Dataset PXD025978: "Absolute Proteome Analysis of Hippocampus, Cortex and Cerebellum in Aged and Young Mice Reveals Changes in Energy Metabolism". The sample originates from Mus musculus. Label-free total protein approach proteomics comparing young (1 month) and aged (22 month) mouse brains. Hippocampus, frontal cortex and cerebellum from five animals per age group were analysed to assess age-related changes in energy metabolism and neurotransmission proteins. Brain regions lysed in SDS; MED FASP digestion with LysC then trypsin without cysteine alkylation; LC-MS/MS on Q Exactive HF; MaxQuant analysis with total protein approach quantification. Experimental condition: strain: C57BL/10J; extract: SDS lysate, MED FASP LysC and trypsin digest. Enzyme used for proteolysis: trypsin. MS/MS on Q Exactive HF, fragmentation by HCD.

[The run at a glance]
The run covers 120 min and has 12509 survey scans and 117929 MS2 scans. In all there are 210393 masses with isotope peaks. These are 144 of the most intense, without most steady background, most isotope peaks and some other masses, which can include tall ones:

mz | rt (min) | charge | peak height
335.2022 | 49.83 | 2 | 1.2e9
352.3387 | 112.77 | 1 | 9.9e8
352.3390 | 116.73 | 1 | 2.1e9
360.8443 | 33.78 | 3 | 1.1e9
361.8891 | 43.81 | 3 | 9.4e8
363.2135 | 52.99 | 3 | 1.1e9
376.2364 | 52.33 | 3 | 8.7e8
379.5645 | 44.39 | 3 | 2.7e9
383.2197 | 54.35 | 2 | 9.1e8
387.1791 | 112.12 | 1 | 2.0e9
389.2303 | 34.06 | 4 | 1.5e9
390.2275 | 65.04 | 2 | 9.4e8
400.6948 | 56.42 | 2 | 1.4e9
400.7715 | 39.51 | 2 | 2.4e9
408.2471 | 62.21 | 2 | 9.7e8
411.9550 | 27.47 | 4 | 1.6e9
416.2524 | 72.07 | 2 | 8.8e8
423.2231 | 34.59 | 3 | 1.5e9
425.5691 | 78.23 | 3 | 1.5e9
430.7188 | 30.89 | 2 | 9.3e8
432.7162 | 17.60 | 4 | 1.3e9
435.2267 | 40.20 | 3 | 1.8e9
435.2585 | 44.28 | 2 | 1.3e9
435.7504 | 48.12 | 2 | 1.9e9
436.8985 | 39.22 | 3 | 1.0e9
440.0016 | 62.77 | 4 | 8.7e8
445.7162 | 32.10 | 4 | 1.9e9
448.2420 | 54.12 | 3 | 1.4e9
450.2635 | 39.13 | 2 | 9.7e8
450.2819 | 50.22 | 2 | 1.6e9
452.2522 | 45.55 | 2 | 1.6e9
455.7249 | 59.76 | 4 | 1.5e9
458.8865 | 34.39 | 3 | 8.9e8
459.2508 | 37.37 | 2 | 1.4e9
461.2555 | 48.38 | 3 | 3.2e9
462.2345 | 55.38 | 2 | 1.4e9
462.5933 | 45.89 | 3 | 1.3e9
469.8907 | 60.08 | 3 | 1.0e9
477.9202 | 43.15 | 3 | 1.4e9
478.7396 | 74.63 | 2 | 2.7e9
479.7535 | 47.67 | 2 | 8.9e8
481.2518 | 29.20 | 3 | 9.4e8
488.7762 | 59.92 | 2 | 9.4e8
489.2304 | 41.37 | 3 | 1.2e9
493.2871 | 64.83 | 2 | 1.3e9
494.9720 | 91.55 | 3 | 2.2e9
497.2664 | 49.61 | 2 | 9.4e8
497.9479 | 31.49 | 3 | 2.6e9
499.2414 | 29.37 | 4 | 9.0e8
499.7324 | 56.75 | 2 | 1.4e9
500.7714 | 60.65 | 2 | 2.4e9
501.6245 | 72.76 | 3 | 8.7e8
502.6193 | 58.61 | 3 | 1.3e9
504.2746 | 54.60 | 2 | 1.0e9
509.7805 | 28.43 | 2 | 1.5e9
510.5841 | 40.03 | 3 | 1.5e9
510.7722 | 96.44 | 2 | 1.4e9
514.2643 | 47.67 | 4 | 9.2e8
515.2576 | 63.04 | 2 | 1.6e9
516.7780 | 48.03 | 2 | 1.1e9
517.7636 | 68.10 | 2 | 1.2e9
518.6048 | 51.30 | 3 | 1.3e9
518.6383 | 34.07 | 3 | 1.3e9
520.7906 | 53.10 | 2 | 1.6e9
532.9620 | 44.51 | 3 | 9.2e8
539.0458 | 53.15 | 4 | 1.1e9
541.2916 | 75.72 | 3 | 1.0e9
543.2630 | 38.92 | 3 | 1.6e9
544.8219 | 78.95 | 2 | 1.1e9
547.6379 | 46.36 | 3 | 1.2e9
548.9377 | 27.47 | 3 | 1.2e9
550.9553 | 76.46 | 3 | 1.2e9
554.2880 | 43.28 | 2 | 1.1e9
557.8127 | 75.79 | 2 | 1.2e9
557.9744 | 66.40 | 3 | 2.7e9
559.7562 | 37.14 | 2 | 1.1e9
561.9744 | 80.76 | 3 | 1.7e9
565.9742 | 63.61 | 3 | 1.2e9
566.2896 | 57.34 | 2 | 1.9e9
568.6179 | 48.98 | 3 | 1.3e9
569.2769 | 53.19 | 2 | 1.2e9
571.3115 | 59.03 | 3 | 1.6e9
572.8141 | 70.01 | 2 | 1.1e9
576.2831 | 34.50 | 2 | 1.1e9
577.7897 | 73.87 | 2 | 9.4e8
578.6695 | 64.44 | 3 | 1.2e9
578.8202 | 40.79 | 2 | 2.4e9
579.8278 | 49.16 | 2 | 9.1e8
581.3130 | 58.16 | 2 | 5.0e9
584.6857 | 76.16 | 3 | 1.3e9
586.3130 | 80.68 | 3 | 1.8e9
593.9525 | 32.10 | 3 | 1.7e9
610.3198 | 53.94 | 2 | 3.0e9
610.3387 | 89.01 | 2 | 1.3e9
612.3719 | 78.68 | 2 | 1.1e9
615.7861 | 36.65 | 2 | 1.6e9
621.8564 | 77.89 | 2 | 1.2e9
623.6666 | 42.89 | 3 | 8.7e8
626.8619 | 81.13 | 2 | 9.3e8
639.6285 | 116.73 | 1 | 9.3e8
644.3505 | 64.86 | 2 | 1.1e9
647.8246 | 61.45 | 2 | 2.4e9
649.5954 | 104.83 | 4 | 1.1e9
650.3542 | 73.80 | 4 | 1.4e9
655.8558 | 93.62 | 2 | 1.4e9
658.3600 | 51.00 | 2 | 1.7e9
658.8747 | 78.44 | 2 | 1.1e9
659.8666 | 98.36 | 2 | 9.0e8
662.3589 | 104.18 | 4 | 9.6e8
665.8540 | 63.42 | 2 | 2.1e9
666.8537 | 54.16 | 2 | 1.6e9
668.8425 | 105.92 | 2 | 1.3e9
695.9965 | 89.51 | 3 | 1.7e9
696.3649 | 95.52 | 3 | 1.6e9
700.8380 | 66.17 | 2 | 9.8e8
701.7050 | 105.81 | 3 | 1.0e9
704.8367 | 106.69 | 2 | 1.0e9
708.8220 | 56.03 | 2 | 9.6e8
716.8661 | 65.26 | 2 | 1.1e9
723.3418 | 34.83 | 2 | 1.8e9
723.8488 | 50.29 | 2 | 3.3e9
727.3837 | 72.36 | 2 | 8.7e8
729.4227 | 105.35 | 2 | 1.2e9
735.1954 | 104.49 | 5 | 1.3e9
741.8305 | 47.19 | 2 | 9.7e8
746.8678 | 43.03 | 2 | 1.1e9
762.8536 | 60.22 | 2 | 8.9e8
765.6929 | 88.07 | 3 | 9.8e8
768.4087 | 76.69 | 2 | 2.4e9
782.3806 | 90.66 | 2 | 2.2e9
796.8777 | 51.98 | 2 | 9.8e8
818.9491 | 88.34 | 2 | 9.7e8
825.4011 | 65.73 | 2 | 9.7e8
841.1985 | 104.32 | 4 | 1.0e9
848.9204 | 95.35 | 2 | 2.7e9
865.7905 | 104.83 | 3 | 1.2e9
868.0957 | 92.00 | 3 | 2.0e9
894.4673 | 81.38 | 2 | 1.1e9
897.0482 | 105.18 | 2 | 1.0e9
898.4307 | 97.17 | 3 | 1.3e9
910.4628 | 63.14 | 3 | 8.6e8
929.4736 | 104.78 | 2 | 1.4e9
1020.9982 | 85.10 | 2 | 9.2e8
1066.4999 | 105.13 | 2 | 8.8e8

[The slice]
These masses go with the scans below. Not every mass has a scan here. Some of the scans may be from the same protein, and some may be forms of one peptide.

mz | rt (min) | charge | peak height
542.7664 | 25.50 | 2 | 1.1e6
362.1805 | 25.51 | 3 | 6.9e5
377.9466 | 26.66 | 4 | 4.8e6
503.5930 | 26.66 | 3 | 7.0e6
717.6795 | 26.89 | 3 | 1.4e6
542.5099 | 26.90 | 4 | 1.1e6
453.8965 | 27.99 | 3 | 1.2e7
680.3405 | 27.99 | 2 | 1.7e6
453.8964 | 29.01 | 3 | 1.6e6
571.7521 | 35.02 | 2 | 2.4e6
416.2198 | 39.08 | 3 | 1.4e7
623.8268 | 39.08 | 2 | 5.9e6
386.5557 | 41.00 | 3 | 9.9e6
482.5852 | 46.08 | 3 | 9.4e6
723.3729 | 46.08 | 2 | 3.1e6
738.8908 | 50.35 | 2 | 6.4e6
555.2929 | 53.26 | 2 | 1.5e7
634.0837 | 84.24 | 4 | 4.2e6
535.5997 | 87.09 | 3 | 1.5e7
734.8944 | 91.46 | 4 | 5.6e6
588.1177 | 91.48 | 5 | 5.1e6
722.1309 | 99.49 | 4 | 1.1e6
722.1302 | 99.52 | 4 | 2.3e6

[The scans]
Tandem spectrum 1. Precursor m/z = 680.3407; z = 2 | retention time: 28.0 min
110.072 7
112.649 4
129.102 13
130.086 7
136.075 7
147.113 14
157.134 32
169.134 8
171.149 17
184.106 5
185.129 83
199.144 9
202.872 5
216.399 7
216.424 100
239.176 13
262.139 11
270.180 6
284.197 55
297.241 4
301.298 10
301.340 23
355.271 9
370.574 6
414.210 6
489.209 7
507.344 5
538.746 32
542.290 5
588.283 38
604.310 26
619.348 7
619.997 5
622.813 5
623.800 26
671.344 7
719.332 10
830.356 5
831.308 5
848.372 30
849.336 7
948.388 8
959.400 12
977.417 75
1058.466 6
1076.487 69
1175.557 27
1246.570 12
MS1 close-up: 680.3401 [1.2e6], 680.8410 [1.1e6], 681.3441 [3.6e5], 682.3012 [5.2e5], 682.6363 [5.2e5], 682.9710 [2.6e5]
Identified fragments: [(147.113, "y1 +K"), (262.139, "y2 +D"), (604.310, "y5 +GRE"), (719.332, "y6 +D"), (848.372, "y7 +E"), (977.417, "y8 +E"), (489.209, "y8^2"), (1076.487, "y9 +V"), (538.746, "y9^2"), (1175.557, "y10 +V"), (588.283, "y10^2"), (623.800, "y11^2 +A"), (185.129, "b2 +IA"), (284.197, "b3 +V"), (129.102, "y1-18"), (130.086, "y1-17"), (830.356, "y7-18"), (959.400, "y8-18"), (1058.466, "y9-18"), (157.134, "a2"), (171.149, "VV-28 internal"), (199.144, "VV internal"), (270.180, "AVV internal")]
Call: IAVVEEDGREDK
Reliability: 0.99
Source protein: Liprin-alpha-2 (Ppfia2, Q8BSS9)

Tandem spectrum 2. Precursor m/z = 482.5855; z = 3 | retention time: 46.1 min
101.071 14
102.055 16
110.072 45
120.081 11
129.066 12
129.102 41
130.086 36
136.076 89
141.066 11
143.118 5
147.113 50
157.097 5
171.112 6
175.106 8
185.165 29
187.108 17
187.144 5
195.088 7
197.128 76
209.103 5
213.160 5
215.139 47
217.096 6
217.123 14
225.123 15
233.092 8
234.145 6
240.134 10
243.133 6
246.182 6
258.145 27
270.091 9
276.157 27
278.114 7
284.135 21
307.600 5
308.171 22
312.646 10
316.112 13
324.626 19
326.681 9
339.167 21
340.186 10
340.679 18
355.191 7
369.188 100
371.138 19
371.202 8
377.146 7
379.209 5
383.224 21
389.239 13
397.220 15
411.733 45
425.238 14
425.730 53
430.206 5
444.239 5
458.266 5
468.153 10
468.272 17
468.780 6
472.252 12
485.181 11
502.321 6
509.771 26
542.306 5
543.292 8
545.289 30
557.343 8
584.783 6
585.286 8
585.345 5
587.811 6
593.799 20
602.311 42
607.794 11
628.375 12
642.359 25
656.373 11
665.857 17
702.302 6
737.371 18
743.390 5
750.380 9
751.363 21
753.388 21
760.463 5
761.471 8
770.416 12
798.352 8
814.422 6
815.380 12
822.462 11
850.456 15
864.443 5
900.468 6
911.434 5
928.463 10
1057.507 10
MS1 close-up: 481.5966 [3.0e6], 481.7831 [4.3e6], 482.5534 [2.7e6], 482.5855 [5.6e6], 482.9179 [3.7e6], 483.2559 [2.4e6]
Identified fragments: [(147.113, "y1 +K"), (276.157, "y2 +E"), (389.239, "y3 +L"), (502.321, "y4 +L"), (458.266, "y7^2 +REQ"), (509.771, "y8^2 +C"), (545.289, "y9^2 +A"), (602.311, "y10^2 +N"), (243.133, "b2 +EL"), (1057.507, "b9"), (129.102, "y1-18"), (130.086, "y1-17"), (258.145, "y2-18"), (593.799, "y10-17^2"), (225.123, "b2-18"), (339.167, "b3-18"), (798.352, "b7-18"), (102.055, "a1"), (215.139, "a2"), (101.071, "immonium Q")]
Call: ELNACREQLLEK
Reliability: 0.99
Source protein: Liprin-alpha-2 (Ppfia2, Q8BSS9)

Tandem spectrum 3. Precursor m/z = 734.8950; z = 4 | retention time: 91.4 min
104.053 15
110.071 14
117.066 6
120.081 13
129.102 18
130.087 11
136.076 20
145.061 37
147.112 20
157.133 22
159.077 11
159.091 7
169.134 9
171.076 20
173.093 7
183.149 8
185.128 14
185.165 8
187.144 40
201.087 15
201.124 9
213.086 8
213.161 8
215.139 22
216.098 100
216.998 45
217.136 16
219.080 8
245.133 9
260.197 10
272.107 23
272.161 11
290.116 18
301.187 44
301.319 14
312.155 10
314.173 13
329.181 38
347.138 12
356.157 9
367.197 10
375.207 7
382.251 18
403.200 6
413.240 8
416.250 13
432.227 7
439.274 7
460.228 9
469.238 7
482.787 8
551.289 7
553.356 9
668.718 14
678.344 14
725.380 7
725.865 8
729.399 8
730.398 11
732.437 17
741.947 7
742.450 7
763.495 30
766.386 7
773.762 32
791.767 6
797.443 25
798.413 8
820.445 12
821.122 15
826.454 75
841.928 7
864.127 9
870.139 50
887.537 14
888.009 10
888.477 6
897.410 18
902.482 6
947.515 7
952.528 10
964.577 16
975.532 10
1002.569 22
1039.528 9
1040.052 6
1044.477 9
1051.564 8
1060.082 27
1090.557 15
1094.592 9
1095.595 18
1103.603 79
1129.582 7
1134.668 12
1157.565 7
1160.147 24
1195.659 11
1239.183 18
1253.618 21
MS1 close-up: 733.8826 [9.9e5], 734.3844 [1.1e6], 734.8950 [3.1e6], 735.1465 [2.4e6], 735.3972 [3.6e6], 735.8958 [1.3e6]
Identified fragments: [(147.112, "y1 +K"), (260.197, "y2 +L"), (553.356, "y4 +HR"), (763.495, "y6 +PL"), (382.251, "y6^2"), (439.274, "y7^2 +N"), (964.577, "y8 +S"), (482.787, "y8^2"), (1134.668, "y10 +GI"), (887.537, "y15^2"), (1002.569, "y17^2 +TE"), (668.718, "y17^3"), (1060.082, "y18^2 +D"), (1103.603, "y19^2 +S"), (1160.147, "y20^2 +L"), (773.762, "y20^3"), (1195.659, "y21^2 +A"), (797.443, "y21^3"), (1239.183, "y22^2 +S"), (826.454, "y22^3"), (870.139, "y23^3 +M"), (145.061, "b2 +SG"), (216.098, "b3 +A"), (329.181, "b4 +I"), (460.228, "b5 +M"), (129.102, "y1-18"), (130.087, "y1-17"), (1051.564, "y18-17^2"), (1094.592, "y19-18^2"), (117.066, "a2"), (301.187, "a4"), (432.227, "a5"), (730.398, "parent-18^4"), (157.133, "AI-28 internal"), (159.077, "SA internal"), (185.128, "AI internal"), (201.124, "LS internal"), (217.136, "IM-28 internal"), (219.080, "MS internal"), (245.133, "IM internal"), (272.107, "MSA-18 internal"), (272.161, "SAL internal"), (290.116, "MSA internal"), (403.200, "AIMS internal"), (413.240, "EIGI internal"), (104.053, "immonium M"), (110.071, "immonium H")]
Call: SGAIMSALSDTEIQREIGISNPLHRLK
Reliability: 0.99
Source protein: Liprin-alpha-2 (Ppfia2, Q8BSS9)

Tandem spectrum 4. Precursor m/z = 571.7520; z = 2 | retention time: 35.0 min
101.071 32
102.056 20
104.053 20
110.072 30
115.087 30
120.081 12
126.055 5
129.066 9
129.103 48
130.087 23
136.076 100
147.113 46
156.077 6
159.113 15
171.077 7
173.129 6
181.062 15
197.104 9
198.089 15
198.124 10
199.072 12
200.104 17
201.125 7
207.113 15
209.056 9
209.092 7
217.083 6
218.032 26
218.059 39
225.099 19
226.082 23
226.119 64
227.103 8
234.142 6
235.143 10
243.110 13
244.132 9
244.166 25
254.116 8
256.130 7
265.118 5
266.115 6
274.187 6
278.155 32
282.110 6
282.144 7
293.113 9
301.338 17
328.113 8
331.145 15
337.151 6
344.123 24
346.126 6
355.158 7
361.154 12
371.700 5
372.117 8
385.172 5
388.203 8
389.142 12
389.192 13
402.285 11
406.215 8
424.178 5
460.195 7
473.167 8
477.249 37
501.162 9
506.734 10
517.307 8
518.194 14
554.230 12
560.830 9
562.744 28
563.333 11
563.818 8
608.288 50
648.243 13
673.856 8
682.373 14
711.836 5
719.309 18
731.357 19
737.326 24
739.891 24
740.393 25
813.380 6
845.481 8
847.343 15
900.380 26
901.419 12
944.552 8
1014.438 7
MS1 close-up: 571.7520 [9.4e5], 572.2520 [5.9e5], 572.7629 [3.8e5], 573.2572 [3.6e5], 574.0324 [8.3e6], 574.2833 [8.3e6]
Identified fragments: [(147.113, "y1 +K"), (278.155, "y2 +M"), (406.215, "y3 +Q"), (477.249, "y4 +A"), (608.288, "y5 +M"), (737.326, "y6 +E"), (900.380, "y7 +Y"), (1014.438, "y8 +N"), (243.110, "b2 +QN"), (129.103, "y1-18"), (130.087, "y1-17"), (388.203, "y3-18"), (389.192, "y3-17"), (719.309, "y6-18"), (225.099, "b2-18"), (226.082, "b2-17"), (389.142, "b3-17"), (518.194, "b4-17"), (648.243, "b5-18"), (847.343, "b7-18"), (101.071, "a1"), (562.744, "parent-18^2"), (331.145, "MAQ internal"), (102.056, "immonium E"), (104.053, "immonium M"), (136.076, "immonium Y")]
Call: QNYEMAQMK
Reliability: 0.99
Source protein: Liprin-alpha-2 (Ppfia2, Q8BSS9)

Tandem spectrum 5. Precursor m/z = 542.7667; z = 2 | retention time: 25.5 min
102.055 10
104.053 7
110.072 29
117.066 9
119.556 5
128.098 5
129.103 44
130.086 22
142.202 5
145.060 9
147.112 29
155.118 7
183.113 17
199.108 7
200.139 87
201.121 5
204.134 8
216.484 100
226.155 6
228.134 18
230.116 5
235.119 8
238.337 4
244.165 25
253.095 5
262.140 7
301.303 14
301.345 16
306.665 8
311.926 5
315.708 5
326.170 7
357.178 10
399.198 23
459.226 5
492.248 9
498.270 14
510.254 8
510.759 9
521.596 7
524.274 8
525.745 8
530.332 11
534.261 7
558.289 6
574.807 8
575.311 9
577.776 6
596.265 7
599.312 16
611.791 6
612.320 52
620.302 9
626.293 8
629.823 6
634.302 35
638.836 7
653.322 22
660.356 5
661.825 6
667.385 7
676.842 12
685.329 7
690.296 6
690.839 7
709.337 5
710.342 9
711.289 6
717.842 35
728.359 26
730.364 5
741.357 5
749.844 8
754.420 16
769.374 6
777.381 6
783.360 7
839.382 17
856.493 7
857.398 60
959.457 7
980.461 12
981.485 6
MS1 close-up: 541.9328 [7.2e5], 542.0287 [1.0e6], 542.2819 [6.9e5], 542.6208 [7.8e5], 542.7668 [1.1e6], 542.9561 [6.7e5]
Identified fragments: [(147.112, "y1 +K"), (262.140, "y2 +D"), (399.198, "y3 +H"), (599.312, "y5 +SL"), (728.359, "y6 +E"), (857.398, "y7 +E"), (228.134, "b2 +NL"), (357.178, "b3 +E"), (129.103, "y1-18"), (130.086, "y1-17"), (710.342, "y6-18"), (839.382, "y7-18"), (200.139, "a2"), (102.055, "immonium E"), (110.072, "immonium H")]
Call: NLEESLHDK
Reliability: 0.99
Source protein: Liprin-alpha-2 (Ppfia2, Q8BSS9)
Probably mixed in: NRVQNPYSHGNIVK (3+), giving y5 530.332, b5 612.320, y6 667.385, y7 754.420

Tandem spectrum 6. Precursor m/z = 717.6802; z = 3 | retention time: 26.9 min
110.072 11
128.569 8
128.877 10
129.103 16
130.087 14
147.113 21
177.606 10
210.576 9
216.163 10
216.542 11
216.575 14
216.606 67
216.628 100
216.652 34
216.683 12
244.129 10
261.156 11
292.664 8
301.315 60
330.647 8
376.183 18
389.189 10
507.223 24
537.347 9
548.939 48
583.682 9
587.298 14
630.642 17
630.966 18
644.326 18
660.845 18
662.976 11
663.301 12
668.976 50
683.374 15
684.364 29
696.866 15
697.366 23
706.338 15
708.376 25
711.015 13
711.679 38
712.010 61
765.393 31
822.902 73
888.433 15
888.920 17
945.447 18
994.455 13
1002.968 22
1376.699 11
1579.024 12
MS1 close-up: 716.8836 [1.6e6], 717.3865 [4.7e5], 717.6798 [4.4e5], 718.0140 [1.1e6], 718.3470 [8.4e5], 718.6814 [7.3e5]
Identified fragments: [(147.113, "y1 +K"), (376.183, "y3 +ND"), (507.223, "y4 +M"), (696.866, "b12^2"), (765.393, "b13^2 +H"), (822.902, "b14^2 +D"), (888.433, "b15^2 +M"), (945.447, "b16^2 +N"), (1002.968, "b17^2 +D"), (129.103, "y1-18"), (130.087, "y1-17"), (244.129, "y2-18"), (994.455, "b17-17^2"), (711.679, "parent-18^3"), (712.010, "parent-17^3"), (110.072, "immonium H"), (697.366, "b12^2 iso1")]
Call: RYLSAQRESTSIHDMNDK
Reliability: 0.90
Source protein: Liprin-alpha-2 (Ppfia2, Q8BSS9)

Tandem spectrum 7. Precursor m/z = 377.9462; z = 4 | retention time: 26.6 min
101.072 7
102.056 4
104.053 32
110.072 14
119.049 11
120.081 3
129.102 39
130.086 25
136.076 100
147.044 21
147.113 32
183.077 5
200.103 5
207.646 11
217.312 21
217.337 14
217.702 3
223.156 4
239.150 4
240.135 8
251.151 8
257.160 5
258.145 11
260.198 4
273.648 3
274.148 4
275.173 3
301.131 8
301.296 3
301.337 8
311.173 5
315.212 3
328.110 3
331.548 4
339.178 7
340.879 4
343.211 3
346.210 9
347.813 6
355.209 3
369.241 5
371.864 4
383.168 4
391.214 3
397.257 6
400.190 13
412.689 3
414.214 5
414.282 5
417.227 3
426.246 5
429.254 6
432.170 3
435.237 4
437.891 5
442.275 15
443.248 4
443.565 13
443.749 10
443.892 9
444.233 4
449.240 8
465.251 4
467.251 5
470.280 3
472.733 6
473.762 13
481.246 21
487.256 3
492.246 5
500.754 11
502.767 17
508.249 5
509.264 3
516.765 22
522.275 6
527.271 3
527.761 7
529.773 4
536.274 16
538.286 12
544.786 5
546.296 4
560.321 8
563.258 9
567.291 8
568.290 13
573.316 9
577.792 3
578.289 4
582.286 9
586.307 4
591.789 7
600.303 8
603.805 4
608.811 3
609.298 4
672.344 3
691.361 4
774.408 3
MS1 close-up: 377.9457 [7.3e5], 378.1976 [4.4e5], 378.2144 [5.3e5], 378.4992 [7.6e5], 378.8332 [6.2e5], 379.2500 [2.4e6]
Identified fragments: [(147.113, "y1 +K"), (275.173, "y2 +Q"), (346.210, "y3 +A"), (473.762, "y8^2"), (449.240, "y11^3 +QRD"), (563.258, "b4"), (481.246, "b7^2 +IRE"), (516.765, "b8^2 +A"), (582.286, "b9^2 +M"), (129.102, "y1-18"), (130.086, "y1-17"), (257.160, "y2-18"), (258.145, "y2-17"), (465.251, "y8-17^2"), (522.275, "y9-18^2"), (472.733, "b7-17^2"), (508.249, "b8-17^2"), (609.298, "b10-17^2"), (101.072, "immonium Q"), (102.056, "immonium E"), (104.053, "immonium M"), (136.076, "immonium Y")]
Call: YQRDIREAMAQK
Reliability: 0.99
Source protein: Liprin-alpha-2 (Ppfia2, Q8BSS9)

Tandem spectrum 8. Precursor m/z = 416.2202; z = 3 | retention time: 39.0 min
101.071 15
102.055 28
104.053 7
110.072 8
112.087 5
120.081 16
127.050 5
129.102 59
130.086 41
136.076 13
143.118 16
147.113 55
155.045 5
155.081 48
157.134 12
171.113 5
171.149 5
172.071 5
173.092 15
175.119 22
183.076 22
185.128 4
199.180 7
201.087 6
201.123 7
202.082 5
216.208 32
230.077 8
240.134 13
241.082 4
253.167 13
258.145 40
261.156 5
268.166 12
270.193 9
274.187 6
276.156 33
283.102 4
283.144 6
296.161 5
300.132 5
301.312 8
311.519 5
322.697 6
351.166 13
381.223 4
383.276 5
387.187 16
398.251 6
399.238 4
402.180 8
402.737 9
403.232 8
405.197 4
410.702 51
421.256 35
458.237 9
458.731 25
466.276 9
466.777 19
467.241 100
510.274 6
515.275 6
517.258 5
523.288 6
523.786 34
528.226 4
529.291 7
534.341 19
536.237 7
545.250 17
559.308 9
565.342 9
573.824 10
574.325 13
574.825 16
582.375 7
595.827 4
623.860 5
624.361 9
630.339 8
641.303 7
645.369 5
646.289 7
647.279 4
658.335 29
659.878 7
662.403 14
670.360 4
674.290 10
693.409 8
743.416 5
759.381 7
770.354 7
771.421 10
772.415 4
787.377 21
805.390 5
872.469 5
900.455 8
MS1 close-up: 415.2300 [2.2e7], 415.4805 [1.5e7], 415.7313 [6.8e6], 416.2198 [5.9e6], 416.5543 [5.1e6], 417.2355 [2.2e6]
Identified fragments: [(147.113, "y1 +K"), (276.156, "y2 +E"), (405.197, "y3 +E"), (536.237, "y4 +M"), (410.702, "y6^2 +RQ"), (467.241, "y7^2 +L"), (523.786, "y8^2 +I"), (559.308, "y9^2 +A"), (201.087, "b2 +EA"), (129.102, "y1-18"), (130.086, "y1-17"), (258.145, "y2-18"), (387.187, "y3-18"), (646.289, "y5-18"), (458.237, "y7-18^2"), (458.731, "y7-17^2"), (515.275, "y8-17^2"), (183.076, "b2-18"), (296.161, "b3-18"), (565.342, "b5-18"), (693.409, "b6-18"), (102.055, "a1"), (173.092, "a2"), (157.134, "AI-28 internal"), (185.128, "AI internal"), (270.193, "LR internal"), (383.276, "ILR internal"), (398.251, "LRQ internal"), (529.291, "LRQM internal"), (545.250, "RQME internal"), (101.071, "immonium Q"), (104.053, "immonium M"), (112.087, "immonium R-17")]
Call: EAILRQMEEK
Reliability: 0.99
Source protein: Liprin-alpha-2 (Ppfia2, Q8BSS9)

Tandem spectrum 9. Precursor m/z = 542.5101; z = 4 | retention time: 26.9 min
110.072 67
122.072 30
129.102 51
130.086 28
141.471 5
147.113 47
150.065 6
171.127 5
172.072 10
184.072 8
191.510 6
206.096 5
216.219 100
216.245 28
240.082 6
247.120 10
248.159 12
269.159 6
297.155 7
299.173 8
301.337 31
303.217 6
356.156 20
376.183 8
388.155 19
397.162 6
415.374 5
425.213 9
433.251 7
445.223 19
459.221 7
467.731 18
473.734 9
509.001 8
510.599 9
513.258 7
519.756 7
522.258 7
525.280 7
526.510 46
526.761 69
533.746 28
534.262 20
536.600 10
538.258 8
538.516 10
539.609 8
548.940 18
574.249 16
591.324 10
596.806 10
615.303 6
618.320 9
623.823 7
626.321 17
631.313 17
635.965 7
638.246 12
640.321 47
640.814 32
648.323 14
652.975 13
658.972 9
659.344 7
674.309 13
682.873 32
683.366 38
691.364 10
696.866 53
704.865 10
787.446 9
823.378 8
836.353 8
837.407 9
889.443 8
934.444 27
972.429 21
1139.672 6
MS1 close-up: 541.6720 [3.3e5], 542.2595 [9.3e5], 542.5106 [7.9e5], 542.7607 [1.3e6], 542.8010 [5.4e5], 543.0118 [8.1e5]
Compared with scan 6, this peptide measures about 15.99 Da heavier. Recurring here: scan 6's b12^2, y1 and y3.
Identified fragments: [(147.113, "y1 +K"), (376.183, "y3 +ND"), (638.246, "y5 +DM(ox)"), (388.155, "y6^2 +H"), (433.251, "b3 +RYL"), (591.324, "b5 +SA"), (596.806, "b10^2"), (640.321, "b11^2 +S"), (696.866, "b12^2 +I"), (510.599, "b13^3 +H"), (548.940, "b14^3 +D"), (635.965, "b16^3 +M(ox)N"), (674.309, "b17^3 +D"), (129.102, "y1-18"), (130.086, "y1-17"), (459.221, "y4-64"), (574.249, "y5-64"), (356.156, "y6-64^2"), (631.313, "b11-18^2"), (526.510, "parent-64^4"), (538.258, "parent-17^4"), (110.072, "immonium H"), (526.761, "parent-64^4 iso1")]
Call: RYLSAQRESTSIHDM(ox)NDK
Reliability: 0.99
Source protein: Liprin-alpha-2 (Ppfia2, Q8BSS9)

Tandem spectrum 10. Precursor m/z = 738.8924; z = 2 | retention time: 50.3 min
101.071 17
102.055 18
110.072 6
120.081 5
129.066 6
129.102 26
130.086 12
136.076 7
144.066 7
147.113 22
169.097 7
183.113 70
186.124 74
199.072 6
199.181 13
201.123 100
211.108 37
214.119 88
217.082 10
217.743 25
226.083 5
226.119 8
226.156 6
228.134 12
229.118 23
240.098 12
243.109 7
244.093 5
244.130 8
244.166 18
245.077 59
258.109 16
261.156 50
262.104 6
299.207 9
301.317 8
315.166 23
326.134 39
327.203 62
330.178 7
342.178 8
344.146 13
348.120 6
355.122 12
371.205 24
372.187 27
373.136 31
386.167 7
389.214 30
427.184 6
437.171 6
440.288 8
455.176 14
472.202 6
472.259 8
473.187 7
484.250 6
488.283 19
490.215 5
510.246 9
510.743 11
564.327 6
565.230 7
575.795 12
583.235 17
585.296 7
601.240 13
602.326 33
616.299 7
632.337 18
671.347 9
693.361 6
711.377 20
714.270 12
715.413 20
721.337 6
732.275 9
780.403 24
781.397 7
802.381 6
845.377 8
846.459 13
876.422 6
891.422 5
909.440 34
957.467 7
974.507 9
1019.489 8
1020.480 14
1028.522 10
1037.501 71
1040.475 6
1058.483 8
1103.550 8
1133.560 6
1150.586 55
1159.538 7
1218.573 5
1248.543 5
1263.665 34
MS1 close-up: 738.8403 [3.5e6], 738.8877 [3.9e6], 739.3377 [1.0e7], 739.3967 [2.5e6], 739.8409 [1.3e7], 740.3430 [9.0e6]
Identified fragments: [(147.113, "y1 +K"), (564.327, "y4 +NFR"), (693.361, "y5 +E"), (780.403, "y6 +S"), (909.440, "y7 +E"), (1037.501, "y8 +Q"), (1150.586, "y9 +I"), (575.795, "y9^2"), (1263.665, "y10 +L"), (632.337, "y10^2"), (214.119, "b2 +NV"), (327.203, "b3 +L"), (440.288, "b4 +I"), (129.102, "y1-18"), (130.086, "y1-17"), (891.422, "y7-18"), (1019.489, "y8-18"), (1020.480, "y8-17"), (510.246, "y8-18^2"), (510.743, "y8-17^2"), (1133.560, "y9-17"), (186.124, "a2"), (299.207, "a3"), (101.071, "immonium Q"), (102.055, "immonium E"), (120.081, "immonium F")]
Call: NVLIQESENFRK
Reliability: 0.99
Source protein: Liprin-alpha-2 (Ppfia2, Q8BSS9)

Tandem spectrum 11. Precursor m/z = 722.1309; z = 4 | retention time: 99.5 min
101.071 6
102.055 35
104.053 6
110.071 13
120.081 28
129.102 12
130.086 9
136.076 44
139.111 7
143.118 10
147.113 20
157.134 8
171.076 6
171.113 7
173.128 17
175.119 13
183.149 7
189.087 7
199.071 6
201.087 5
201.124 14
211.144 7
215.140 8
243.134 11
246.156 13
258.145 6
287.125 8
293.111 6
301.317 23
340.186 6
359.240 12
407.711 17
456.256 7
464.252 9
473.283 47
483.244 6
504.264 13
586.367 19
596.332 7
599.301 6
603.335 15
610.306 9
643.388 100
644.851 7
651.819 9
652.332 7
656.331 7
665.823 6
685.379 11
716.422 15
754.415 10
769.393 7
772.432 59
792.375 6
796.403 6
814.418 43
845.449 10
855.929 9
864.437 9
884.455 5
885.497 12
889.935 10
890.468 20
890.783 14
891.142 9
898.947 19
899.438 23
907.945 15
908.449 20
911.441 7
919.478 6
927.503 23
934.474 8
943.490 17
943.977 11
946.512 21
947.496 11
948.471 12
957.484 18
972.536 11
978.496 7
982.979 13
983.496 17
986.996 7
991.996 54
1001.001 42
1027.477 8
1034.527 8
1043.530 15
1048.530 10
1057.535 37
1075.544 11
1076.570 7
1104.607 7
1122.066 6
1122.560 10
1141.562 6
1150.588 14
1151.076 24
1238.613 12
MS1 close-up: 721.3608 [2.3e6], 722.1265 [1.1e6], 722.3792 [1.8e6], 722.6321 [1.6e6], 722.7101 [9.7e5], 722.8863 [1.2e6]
Identified fragments: [(175.119, "y1 +R"), (246.156, "y2 +A"), (359.240, "y3 +L"), (473.283, "y4 +N"), (586.367, "y5 +L"), (643.388, "y6 +G"), (772.432, "y7 +E"), (972.536, "y9 +SL"), (890.468, "y24^3"), (919.478, "y25^3 +S"), (864.437, "b15^2"), (907.945, "b16^2 +S"), (957.484, "b17^2 +V"), (1001.001, "b18^2 +S"), (1057.535, "b19^2 +L"), (1122.066, "b20^2 +E"), (1150.588, "b21^2 +G"), (456.256, "y4-17"), (754.415, "y7-18"), (1076.570, "y20-18^2"), (199.071, "b2-18"), (769.393, "b7-18"), (1027.477, "b9-18"), (855.929, "b15-17^2"), (898.947, "b16-18^2"), (899.438, "b16-17^2"), (948.471, "b17-18^2"), (991.996, "b18-18^2"), (1048.530, "b19-18^2"), (1141.562, "b21-18^2"), (102.055, "a1"), (189.087, "a2"), (143.118, "VA-28 internal"), (171.113, "VA internal"), (173.128, "SL-28 internal"), (201.087, "AE internal"), (201.124, "SL internal"), (215.140, "EL-28 internal"), (243.134, "EL internal"), (258.145, "VAS internal"), (908.449, "b16^2 iso1"), (1122.560, "b20^2 iso1")]
Call: ESTELRAEEIENRVASVSLEGLNLAR
Reliability: 0.99
Source protein: Liprin-alpha-2 (Ppfia2, Q8BSS9)

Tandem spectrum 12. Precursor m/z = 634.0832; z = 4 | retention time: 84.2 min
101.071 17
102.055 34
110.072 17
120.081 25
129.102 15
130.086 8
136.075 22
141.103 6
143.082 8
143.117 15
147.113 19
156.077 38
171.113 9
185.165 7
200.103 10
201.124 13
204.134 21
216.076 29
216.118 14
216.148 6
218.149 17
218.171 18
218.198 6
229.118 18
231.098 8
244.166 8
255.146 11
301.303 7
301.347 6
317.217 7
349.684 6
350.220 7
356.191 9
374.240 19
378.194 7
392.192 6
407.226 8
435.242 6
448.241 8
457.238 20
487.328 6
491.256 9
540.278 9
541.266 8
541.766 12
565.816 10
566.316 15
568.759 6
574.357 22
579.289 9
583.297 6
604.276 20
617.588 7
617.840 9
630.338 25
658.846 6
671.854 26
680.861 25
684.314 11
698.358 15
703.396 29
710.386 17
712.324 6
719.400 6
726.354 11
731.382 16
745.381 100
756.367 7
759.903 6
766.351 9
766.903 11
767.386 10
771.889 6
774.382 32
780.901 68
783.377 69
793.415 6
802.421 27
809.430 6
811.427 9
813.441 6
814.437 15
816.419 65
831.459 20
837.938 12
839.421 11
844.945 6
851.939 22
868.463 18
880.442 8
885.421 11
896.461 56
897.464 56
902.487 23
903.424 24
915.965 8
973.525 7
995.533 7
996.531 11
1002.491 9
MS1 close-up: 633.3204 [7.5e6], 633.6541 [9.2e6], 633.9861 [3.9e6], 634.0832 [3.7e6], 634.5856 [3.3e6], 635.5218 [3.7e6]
Identified fragments: [(147.113, "y1 +K"), (204.134, "y2 +G"), (317.217, "y3 +L"), (374.240, "y4 +G"), (487.328, "y5 +L"), (244.166, "y5^2"), (574.357, "y6 +S"), (703.396, "y7 +E"), (831.459, "y8 +Q"), (902.487, "y9 +A"), (973.525, "y10 +A"), (565.816, "b10^2"), (630.338, "b11^2 +E"), (680.861, "b12^2 +T"), (745.381, "b13^2 +E"), (780.901, "b14^2 +A"), (816.419, "b15^2 +A"), (851.939, "b16^2 +A"), (915.965, "b17^2 +Q"), (129.102, "y1-18"), (130.086, "y1-17"), (813.441, "y8-18"), (814.437, "y8-17"), (407.226, "y8-18^2"), (255.146, "b5-17^2"), (671.854, "b12-18^2"), (771.889, "b14-18^2"), (101.071, "immonium Q"), (102.055, "immonium E"), (120.081, "immonium F")]
Call: ARLGQLRGFMETEAAAQESLGLGK
Reliability: 0.99
Source protein: Liprin-alpha-2 (Ppfia2, Q8BSS9)

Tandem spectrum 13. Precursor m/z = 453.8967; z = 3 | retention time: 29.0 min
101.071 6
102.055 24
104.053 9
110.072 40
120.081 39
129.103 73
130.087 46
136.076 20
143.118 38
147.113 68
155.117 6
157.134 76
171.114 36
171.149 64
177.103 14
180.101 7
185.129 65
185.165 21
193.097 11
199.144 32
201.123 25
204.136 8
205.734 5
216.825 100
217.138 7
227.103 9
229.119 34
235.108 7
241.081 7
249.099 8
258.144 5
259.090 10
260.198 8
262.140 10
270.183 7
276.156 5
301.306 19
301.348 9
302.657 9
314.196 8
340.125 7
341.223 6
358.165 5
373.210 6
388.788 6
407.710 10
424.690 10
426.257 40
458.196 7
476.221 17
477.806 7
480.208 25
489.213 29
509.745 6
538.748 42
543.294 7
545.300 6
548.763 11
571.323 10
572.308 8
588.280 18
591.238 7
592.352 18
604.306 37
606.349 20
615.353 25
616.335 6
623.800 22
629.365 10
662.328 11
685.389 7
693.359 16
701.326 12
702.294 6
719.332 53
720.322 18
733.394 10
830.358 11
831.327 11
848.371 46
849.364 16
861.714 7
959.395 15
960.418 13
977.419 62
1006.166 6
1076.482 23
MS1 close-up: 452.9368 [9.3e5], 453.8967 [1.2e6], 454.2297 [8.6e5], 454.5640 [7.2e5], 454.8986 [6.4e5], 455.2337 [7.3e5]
Same neutral mass as scan 1, at another charge. Recurring here: scan 1's y6, y7, y8, y8^2, y9, y9^2, y10^2 and y11^2.
Identified fragments: [(147.113, "y1 +K"), (262.140, "y2 +D"), (604.306, "y5 +GRE"), (302.657, "y5^2"), (719.332, "y6 +D"), (848.371, "y7 +E"), (424.690, "y7^2"), (977.419, "y8 +E"), (489.213, "y8^2"), (1076.482, "y9 +V"), (538.748, "y9^2"), (588.280, "y10^2 +V"), (623.800, "y11^2 +A"), (185.129, "b2 +IA"), (129.103, "y1-18"), (130.087, "y1-17"), (701.326, "y6-18"), (830.358, "y7-18"), (480.208, "y8-18^2"), (157.134, "a2"), (270.183, "AVV internal"), (458.196, "EDGR internal"), (102.055, "immonium E")]
Call: IAVVEEDGREDK
Reliability: 0.99
Source protein: Liprin-alpha-2 (Ppfia2, Q8BSS9)

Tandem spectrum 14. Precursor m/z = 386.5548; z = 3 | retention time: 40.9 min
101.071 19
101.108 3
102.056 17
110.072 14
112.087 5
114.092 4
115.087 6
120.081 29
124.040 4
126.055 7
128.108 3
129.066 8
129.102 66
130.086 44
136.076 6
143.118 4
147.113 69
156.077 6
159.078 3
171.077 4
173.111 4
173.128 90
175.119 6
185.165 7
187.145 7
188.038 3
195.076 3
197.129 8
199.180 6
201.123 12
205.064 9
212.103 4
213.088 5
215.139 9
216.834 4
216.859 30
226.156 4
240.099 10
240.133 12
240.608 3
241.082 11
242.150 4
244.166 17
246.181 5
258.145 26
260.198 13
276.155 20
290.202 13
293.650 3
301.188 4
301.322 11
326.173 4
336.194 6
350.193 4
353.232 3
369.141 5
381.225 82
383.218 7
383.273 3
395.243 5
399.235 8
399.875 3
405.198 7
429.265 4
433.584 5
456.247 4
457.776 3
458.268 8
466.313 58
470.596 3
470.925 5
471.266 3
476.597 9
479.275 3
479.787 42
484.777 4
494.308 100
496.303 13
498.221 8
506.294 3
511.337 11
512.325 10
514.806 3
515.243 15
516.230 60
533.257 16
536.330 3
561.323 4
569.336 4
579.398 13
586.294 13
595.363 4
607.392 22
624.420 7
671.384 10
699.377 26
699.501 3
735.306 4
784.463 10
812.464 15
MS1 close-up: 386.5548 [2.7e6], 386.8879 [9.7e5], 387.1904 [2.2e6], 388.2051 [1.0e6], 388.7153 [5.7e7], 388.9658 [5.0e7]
Identified fragments: [(147.113, "y1 +K"), (276.155, "y2 +E"), (405.198, "y3 +E"), (533.257, "y4 +Q"), (458.268, "y7^2 +RLI"), (514.806, "y8^2 +I"), (399.235, "b3 +EIR"), (129.102, "y1-18"), (130.086, "y1-17"), (258.145, "y2-18"), (515.243, "y4-18"), (516.230, "y4-17"), (506.294, "y8-17^2"), (381.225, "b3-18"), (494.308, "b4-18"), (607.392, "b5-18"), (102.056, "a1"), (215.139, "a2"), (511.337, "RLIQ internal"), (101.071, "immonium Q"), (101.108, "immonium K"), (112.087, "immonium R-17")]
Call: EIRLIQEEK
Reliability: 0.99
Source protein: Liprin-alpha-2 (Ppfia2, Q8BSS9)

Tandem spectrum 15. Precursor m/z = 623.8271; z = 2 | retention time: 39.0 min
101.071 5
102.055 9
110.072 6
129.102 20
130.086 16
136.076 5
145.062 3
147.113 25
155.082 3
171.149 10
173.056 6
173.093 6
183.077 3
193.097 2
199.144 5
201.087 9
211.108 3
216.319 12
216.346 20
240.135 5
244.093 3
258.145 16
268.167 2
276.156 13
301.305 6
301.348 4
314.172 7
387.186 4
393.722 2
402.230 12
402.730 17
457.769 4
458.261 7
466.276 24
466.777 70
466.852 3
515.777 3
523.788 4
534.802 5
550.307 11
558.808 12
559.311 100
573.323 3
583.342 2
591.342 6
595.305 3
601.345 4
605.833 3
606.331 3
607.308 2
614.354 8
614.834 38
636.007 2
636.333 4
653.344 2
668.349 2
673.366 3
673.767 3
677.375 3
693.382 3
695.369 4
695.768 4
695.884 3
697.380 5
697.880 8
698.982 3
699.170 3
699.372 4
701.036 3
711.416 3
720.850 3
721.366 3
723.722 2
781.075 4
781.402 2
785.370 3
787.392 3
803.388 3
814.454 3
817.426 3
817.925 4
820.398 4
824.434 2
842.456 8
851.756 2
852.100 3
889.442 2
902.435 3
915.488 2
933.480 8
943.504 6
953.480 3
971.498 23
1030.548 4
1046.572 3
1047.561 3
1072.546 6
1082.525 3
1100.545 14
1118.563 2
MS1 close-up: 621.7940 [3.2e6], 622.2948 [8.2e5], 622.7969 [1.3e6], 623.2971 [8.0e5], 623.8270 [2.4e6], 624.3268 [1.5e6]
Same neutral mass as scan 8, in a different charge state and at about the same time. The peaks in common include scan 8's b2, y1, y2, y8^2 and y9^2.
Identified fragments: [(147.113, "y1 +K"), (276.156, "y2 +E"), (820.398, "y6"), (933.480, "y7 +L"), (1046.572, "y8 +I"), (523.788, "y8^2"), (559.311, "y9^2 +A"), (201.087, "b2 +EA"), (314.172, "b3 +I"), (711.416, "b6 +LRQ"), (842.456, "b7 +M"), (971.498, "b8 +E"), (1100.545, "b9 +E"), (129.102, "y1-18"), (130.086, "y1-17"), (258.145, "y2-18"), (387.186, "y3-18"), (550.307, "y9-18^2"), (183.077, "b2-18"), (953.480, "b8-18"), (1082.525, "b9-18"), (102.055, "a1"), (173.093, "a2"), (943.504, "a8"), (1072.546, "a9"), (101.071, "immonium Q")]
Call: EAILRQMEEK
Reliability: 0.99
Source protein: Liprin-alpha-2 (Ppfia2, Q8BSS9)

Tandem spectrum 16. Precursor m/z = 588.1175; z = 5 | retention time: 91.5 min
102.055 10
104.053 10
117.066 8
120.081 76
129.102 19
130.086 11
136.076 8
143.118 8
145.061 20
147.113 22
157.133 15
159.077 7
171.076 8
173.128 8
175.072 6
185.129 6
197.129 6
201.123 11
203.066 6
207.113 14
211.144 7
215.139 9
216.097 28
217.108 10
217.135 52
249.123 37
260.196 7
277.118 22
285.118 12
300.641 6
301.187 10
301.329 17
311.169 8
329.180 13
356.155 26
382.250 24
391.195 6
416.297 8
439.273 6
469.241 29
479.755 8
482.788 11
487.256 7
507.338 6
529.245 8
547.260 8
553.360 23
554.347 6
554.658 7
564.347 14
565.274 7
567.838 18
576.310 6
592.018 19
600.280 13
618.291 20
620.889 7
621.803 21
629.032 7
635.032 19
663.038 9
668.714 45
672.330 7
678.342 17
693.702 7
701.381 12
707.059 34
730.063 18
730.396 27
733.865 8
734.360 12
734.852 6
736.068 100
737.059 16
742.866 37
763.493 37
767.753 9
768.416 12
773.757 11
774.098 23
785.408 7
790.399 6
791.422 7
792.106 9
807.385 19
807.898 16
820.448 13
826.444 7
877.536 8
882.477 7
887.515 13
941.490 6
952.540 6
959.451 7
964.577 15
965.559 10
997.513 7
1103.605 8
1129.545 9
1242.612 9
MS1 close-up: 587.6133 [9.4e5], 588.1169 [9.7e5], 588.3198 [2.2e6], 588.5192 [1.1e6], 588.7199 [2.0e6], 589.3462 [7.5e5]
The same neutral mass as scan 3, in a different charge state and at about the same time. Recurring here: scan 3's y4, y6, y6^2, y7^2, y8^2, y17^3, y19^2 and y20^3.
Identified fragments: [(147.113, "y1 +K"), (260.196, "y2 +L"), (416.297, "y3 +R"), (553.360, "y4 +H"), (763.493, "y6 +PL"), (382.250, "y6^2"), (877.536, "y7 +N"), (439.273, "y7^2"), (482.788, "y8^2 +S"), (567.838, "y10^2 +GI"), (592.018, "y15^3"), (635.032, "y16^3 +E"), (668.714, "y17^3 +T"), (707.059, "y18^3 +D"), (1103.605, "y19^2 +S"), (736.068, "y19^3"), (773.757, "y20^3 +L"), (145.061, "b2 +SG"), (216.097, "b3 +A"), (329.180, "b4 +I"), (618.291, "b7 +MSA"), (129.102, "y1-18"), (130.086, "y1-17"), (311.169, "b4-18"), (529.245, "b6-18"), (600.280, "b7-18"), (117.066, "a2"), (301.187, "a4"), (102.055, "immonium E"), (104.053, "immonium M"), (774.098, "y20^3 iso1")]
Call: SGAIMSALSDTEIQREIGISNPLHRLK
Reliability: 0.99
Source protein: Liprin-alpha-2 (Ppfia2, Q8BSS9)

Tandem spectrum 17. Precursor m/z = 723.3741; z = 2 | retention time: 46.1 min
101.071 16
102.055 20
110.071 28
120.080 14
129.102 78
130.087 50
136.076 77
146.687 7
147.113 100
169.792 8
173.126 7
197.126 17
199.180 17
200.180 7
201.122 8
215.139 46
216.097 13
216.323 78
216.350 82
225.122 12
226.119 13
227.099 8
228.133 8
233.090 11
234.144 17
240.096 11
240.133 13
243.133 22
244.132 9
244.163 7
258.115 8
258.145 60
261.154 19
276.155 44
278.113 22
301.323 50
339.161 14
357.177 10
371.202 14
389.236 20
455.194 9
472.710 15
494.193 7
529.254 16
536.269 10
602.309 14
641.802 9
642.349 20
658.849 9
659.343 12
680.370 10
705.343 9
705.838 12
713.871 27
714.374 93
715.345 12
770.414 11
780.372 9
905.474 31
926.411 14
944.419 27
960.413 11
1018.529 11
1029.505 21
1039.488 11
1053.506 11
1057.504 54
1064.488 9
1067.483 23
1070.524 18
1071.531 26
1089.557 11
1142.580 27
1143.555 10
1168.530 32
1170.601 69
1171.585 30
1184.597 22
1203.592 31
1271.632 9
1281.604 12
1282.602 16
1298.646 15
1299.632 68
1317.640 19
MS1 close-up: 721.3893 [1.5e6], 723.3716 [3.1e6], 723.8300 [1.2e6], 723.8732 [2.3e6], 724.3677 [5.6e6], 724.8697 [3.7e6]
Same neutral mass as scan 2, in a different charge state and at about the same time. Shared peaks include that scan's b2, b9, y1, y2, y3 and y10^2.
Identified fragments: [(147.113, "y1 +K"), (276.155, "y2 +E"), (389.236, "y3 +L"), (1018.529, "y8"), (1089.557, "y9 +A"), (1203.592, "y10 +N"), (602.309, "y10^2"), (658.849, "y11^2 +L"), (243.133, "b2 +EL"), (357.177, "b3 +N"), (944.419, "b8"), (472.710, "b8^2"), (1057.504, "b9 +L"), (529.254, "b9^2"), (1170.601, "b10 +L"), (1299.632, "b11 +E"), (129.102, "y1-18"), (130.087, "y1-17"), (258.145, "y2-18"), (371.202, "y6-18^2"), (225.122, "b2-18"), (339.161, "b3-18"), (926.411, "b8-18"), (1039.488, "b9-18"), (1281.604, "b11-18"), (1282.602, "b11-17"), (641.802, "b11-17^2"), (102.055, "a1"), (215.139, "a2"), (1029.505, "a9"), (1271.632, "a11"), (714.374, "parent-18^2"), (228.133, "LN internal"), (101.071, "immonium Q")]
Call: ELNACREQLLEK
Reliability: 0.99
Source protein: Liprin-alpha-2 (Ppfia2, Q8BSS9)

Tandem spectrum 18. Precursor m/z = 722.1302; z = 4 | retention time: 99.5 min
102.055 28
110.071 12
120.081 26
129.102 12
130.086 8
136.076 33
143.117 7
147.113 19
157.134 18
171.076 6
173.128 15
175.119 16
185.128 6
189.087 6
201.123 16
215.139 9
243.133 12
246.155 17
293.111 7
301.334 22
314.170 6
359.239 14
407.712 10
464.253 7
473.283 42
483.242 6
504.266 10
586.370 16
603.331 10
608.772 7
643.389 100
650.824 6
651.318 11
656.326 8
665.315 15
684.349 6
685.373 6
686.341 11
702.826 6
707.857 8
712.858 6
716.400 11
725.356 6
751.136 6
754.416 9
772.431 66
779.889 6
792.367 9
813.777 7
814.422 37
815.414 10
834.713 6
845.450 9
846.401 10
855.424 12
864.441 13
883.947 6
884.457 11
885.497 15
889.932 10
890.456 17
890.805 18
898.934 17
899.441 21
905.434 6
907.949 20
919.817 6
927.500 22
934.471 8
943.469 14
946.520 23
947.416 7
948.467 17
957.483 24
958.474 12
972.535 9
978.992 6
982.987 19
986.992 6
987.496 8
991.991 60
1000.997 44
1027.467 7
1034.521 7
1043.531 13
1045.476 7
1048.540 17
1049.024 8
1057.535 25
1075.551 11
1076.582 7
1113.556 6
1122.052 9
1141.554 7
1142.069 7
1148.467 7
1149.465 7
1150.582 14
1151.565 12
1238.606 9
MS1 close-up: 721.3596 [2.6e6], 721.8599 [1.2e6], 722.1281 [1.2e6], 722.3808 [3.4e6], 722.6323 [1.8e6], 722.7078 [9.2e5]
Same precursor as scan 11 and at about the same time. The peaks in common include scan 11's y1, y2, y3, y4, y5, y6, y7 and y9.
Identified fragments: [(175.119, "y1 +R"), (246.155, "y2 +A"), (359.239, "y3 +L"), (473.283, "y4 +N"), (586.370, "y5 +L"), (643.389, "y6 +G"), (772.431, "y7 +E"), (972.535, "y9 +SL"), (813.777, "y22^3"), (1045.476, "b9"), (864.441, "b15^2"), (907.949, "b16^2 +S"), (957.483, "b17^2 +V"), (1000.997, "b18^2 +S"), (1057.535, "b19^2 +L"), (1122.052, "b20^2 +E"), (1150.582, "b21^2 +G"), (754.416, "y7-18"), (1076.582, "y20-18^2"), (1027.467, "b9-18"), (1141.554, "b10-17"), (855.424, "b15-18^2"), (898.934, "b16-18^2"), (899.441, "b16-17^2"), (948.467, "b17-18^2"), (991.991, "b18-18^2"), (1048.540, "b19-18^2"), (1049.024, "b19-17^2"), (1113.556, "b20-17^2"), (1142.069, "b21-17^2"), (102.055, "a1"), (189.087, "a2"), (157.134, "LA-28 internal"), (173.128, "SL-28 internal"), (185.128, "LA internal"), (201.123, "SL internal"), (215.139, "EL-28 internal"), (243.133, "EL internal")]
Call: ESTELRAEEIENRVASVSLEGLNLAR
Reliability: 0.99
Source protein: Liprin-alpha-2 (Ppfia2, Q8BSS9)

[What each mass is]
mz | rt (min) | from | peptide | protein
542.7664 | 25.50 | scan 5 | NLEESLHDK | Ppfia2
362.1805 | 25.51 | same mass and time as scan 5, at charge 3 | NLEESLHDK | Ppfia2
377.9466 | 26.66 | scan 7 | YQRDIREAMAQK | Ppfia2
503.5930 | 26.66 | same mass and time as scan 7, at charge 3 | YQRDIREAMAQK | Ppfia2
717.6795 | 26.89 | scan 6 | RYLSAQRESTSIHDMNDK | Ppfia2
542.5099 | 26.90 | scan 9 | RYLSAQRESTSIHDM(ox)NDK | Ppfia2
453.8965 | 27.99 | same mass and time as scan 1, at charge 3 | IAVVEEDGREDK | Ppfia2
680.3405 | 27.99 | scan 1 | IAVVEEDGREDK | Ppfia2
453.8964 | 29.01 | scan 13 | IAVVEEDGREDK | Ppfia2
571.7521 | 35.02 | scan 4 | QNYEMAQMK | Ppfia2
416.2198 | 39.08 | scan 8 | EAILRQMEEK | Ppfia2
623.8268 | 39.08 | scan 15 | EAILRQMEEK | Ppfia2
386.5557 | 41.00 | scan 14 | EIRLIQEEK | Ppfia2
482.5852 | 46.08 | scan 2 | ELNACREQLLEK | Ppfia2
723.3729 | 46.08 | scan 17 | ELNACREQLLEK | Ppfia2
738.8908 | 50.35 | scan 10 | NVLIQESENFRK | Ppfia2
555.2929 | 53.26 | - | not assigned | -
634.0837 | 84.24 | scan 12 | ARLGQLRGFMETEAAAQESLGLGK | Ppfia2
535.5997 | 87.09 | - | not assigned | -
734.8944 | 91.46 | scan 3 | SGAIMSALSDTEIQREIGISNPLHRLK | Ppfia2
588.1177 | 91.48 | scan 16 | SGAIMSALSDTEIQREIGISNPLHRLK | Ppfia2
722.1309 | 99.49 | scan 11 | ESTELRAEEIENRVASVSLEGLNLAR | Ppfia2
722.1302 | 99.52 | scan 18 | ESTELRAEEIENRVASVSLEGLNLAR | Ppfia2

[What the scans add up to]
- Scans 1, 2, 3, 4, 5, 6, 7, 8, 9, 10, 11, 12, 13, 14, 15, 16, 17 and 18: 12 peptides of Liprin-alpha-2 (Ppfia2, Q8BSS9). These scans cover residues 109-120, 280-288, 322-333, 346-363, 372-381, 495-515, 663-697, 755-766, 844-867 and 927-953 of its 1257 residues.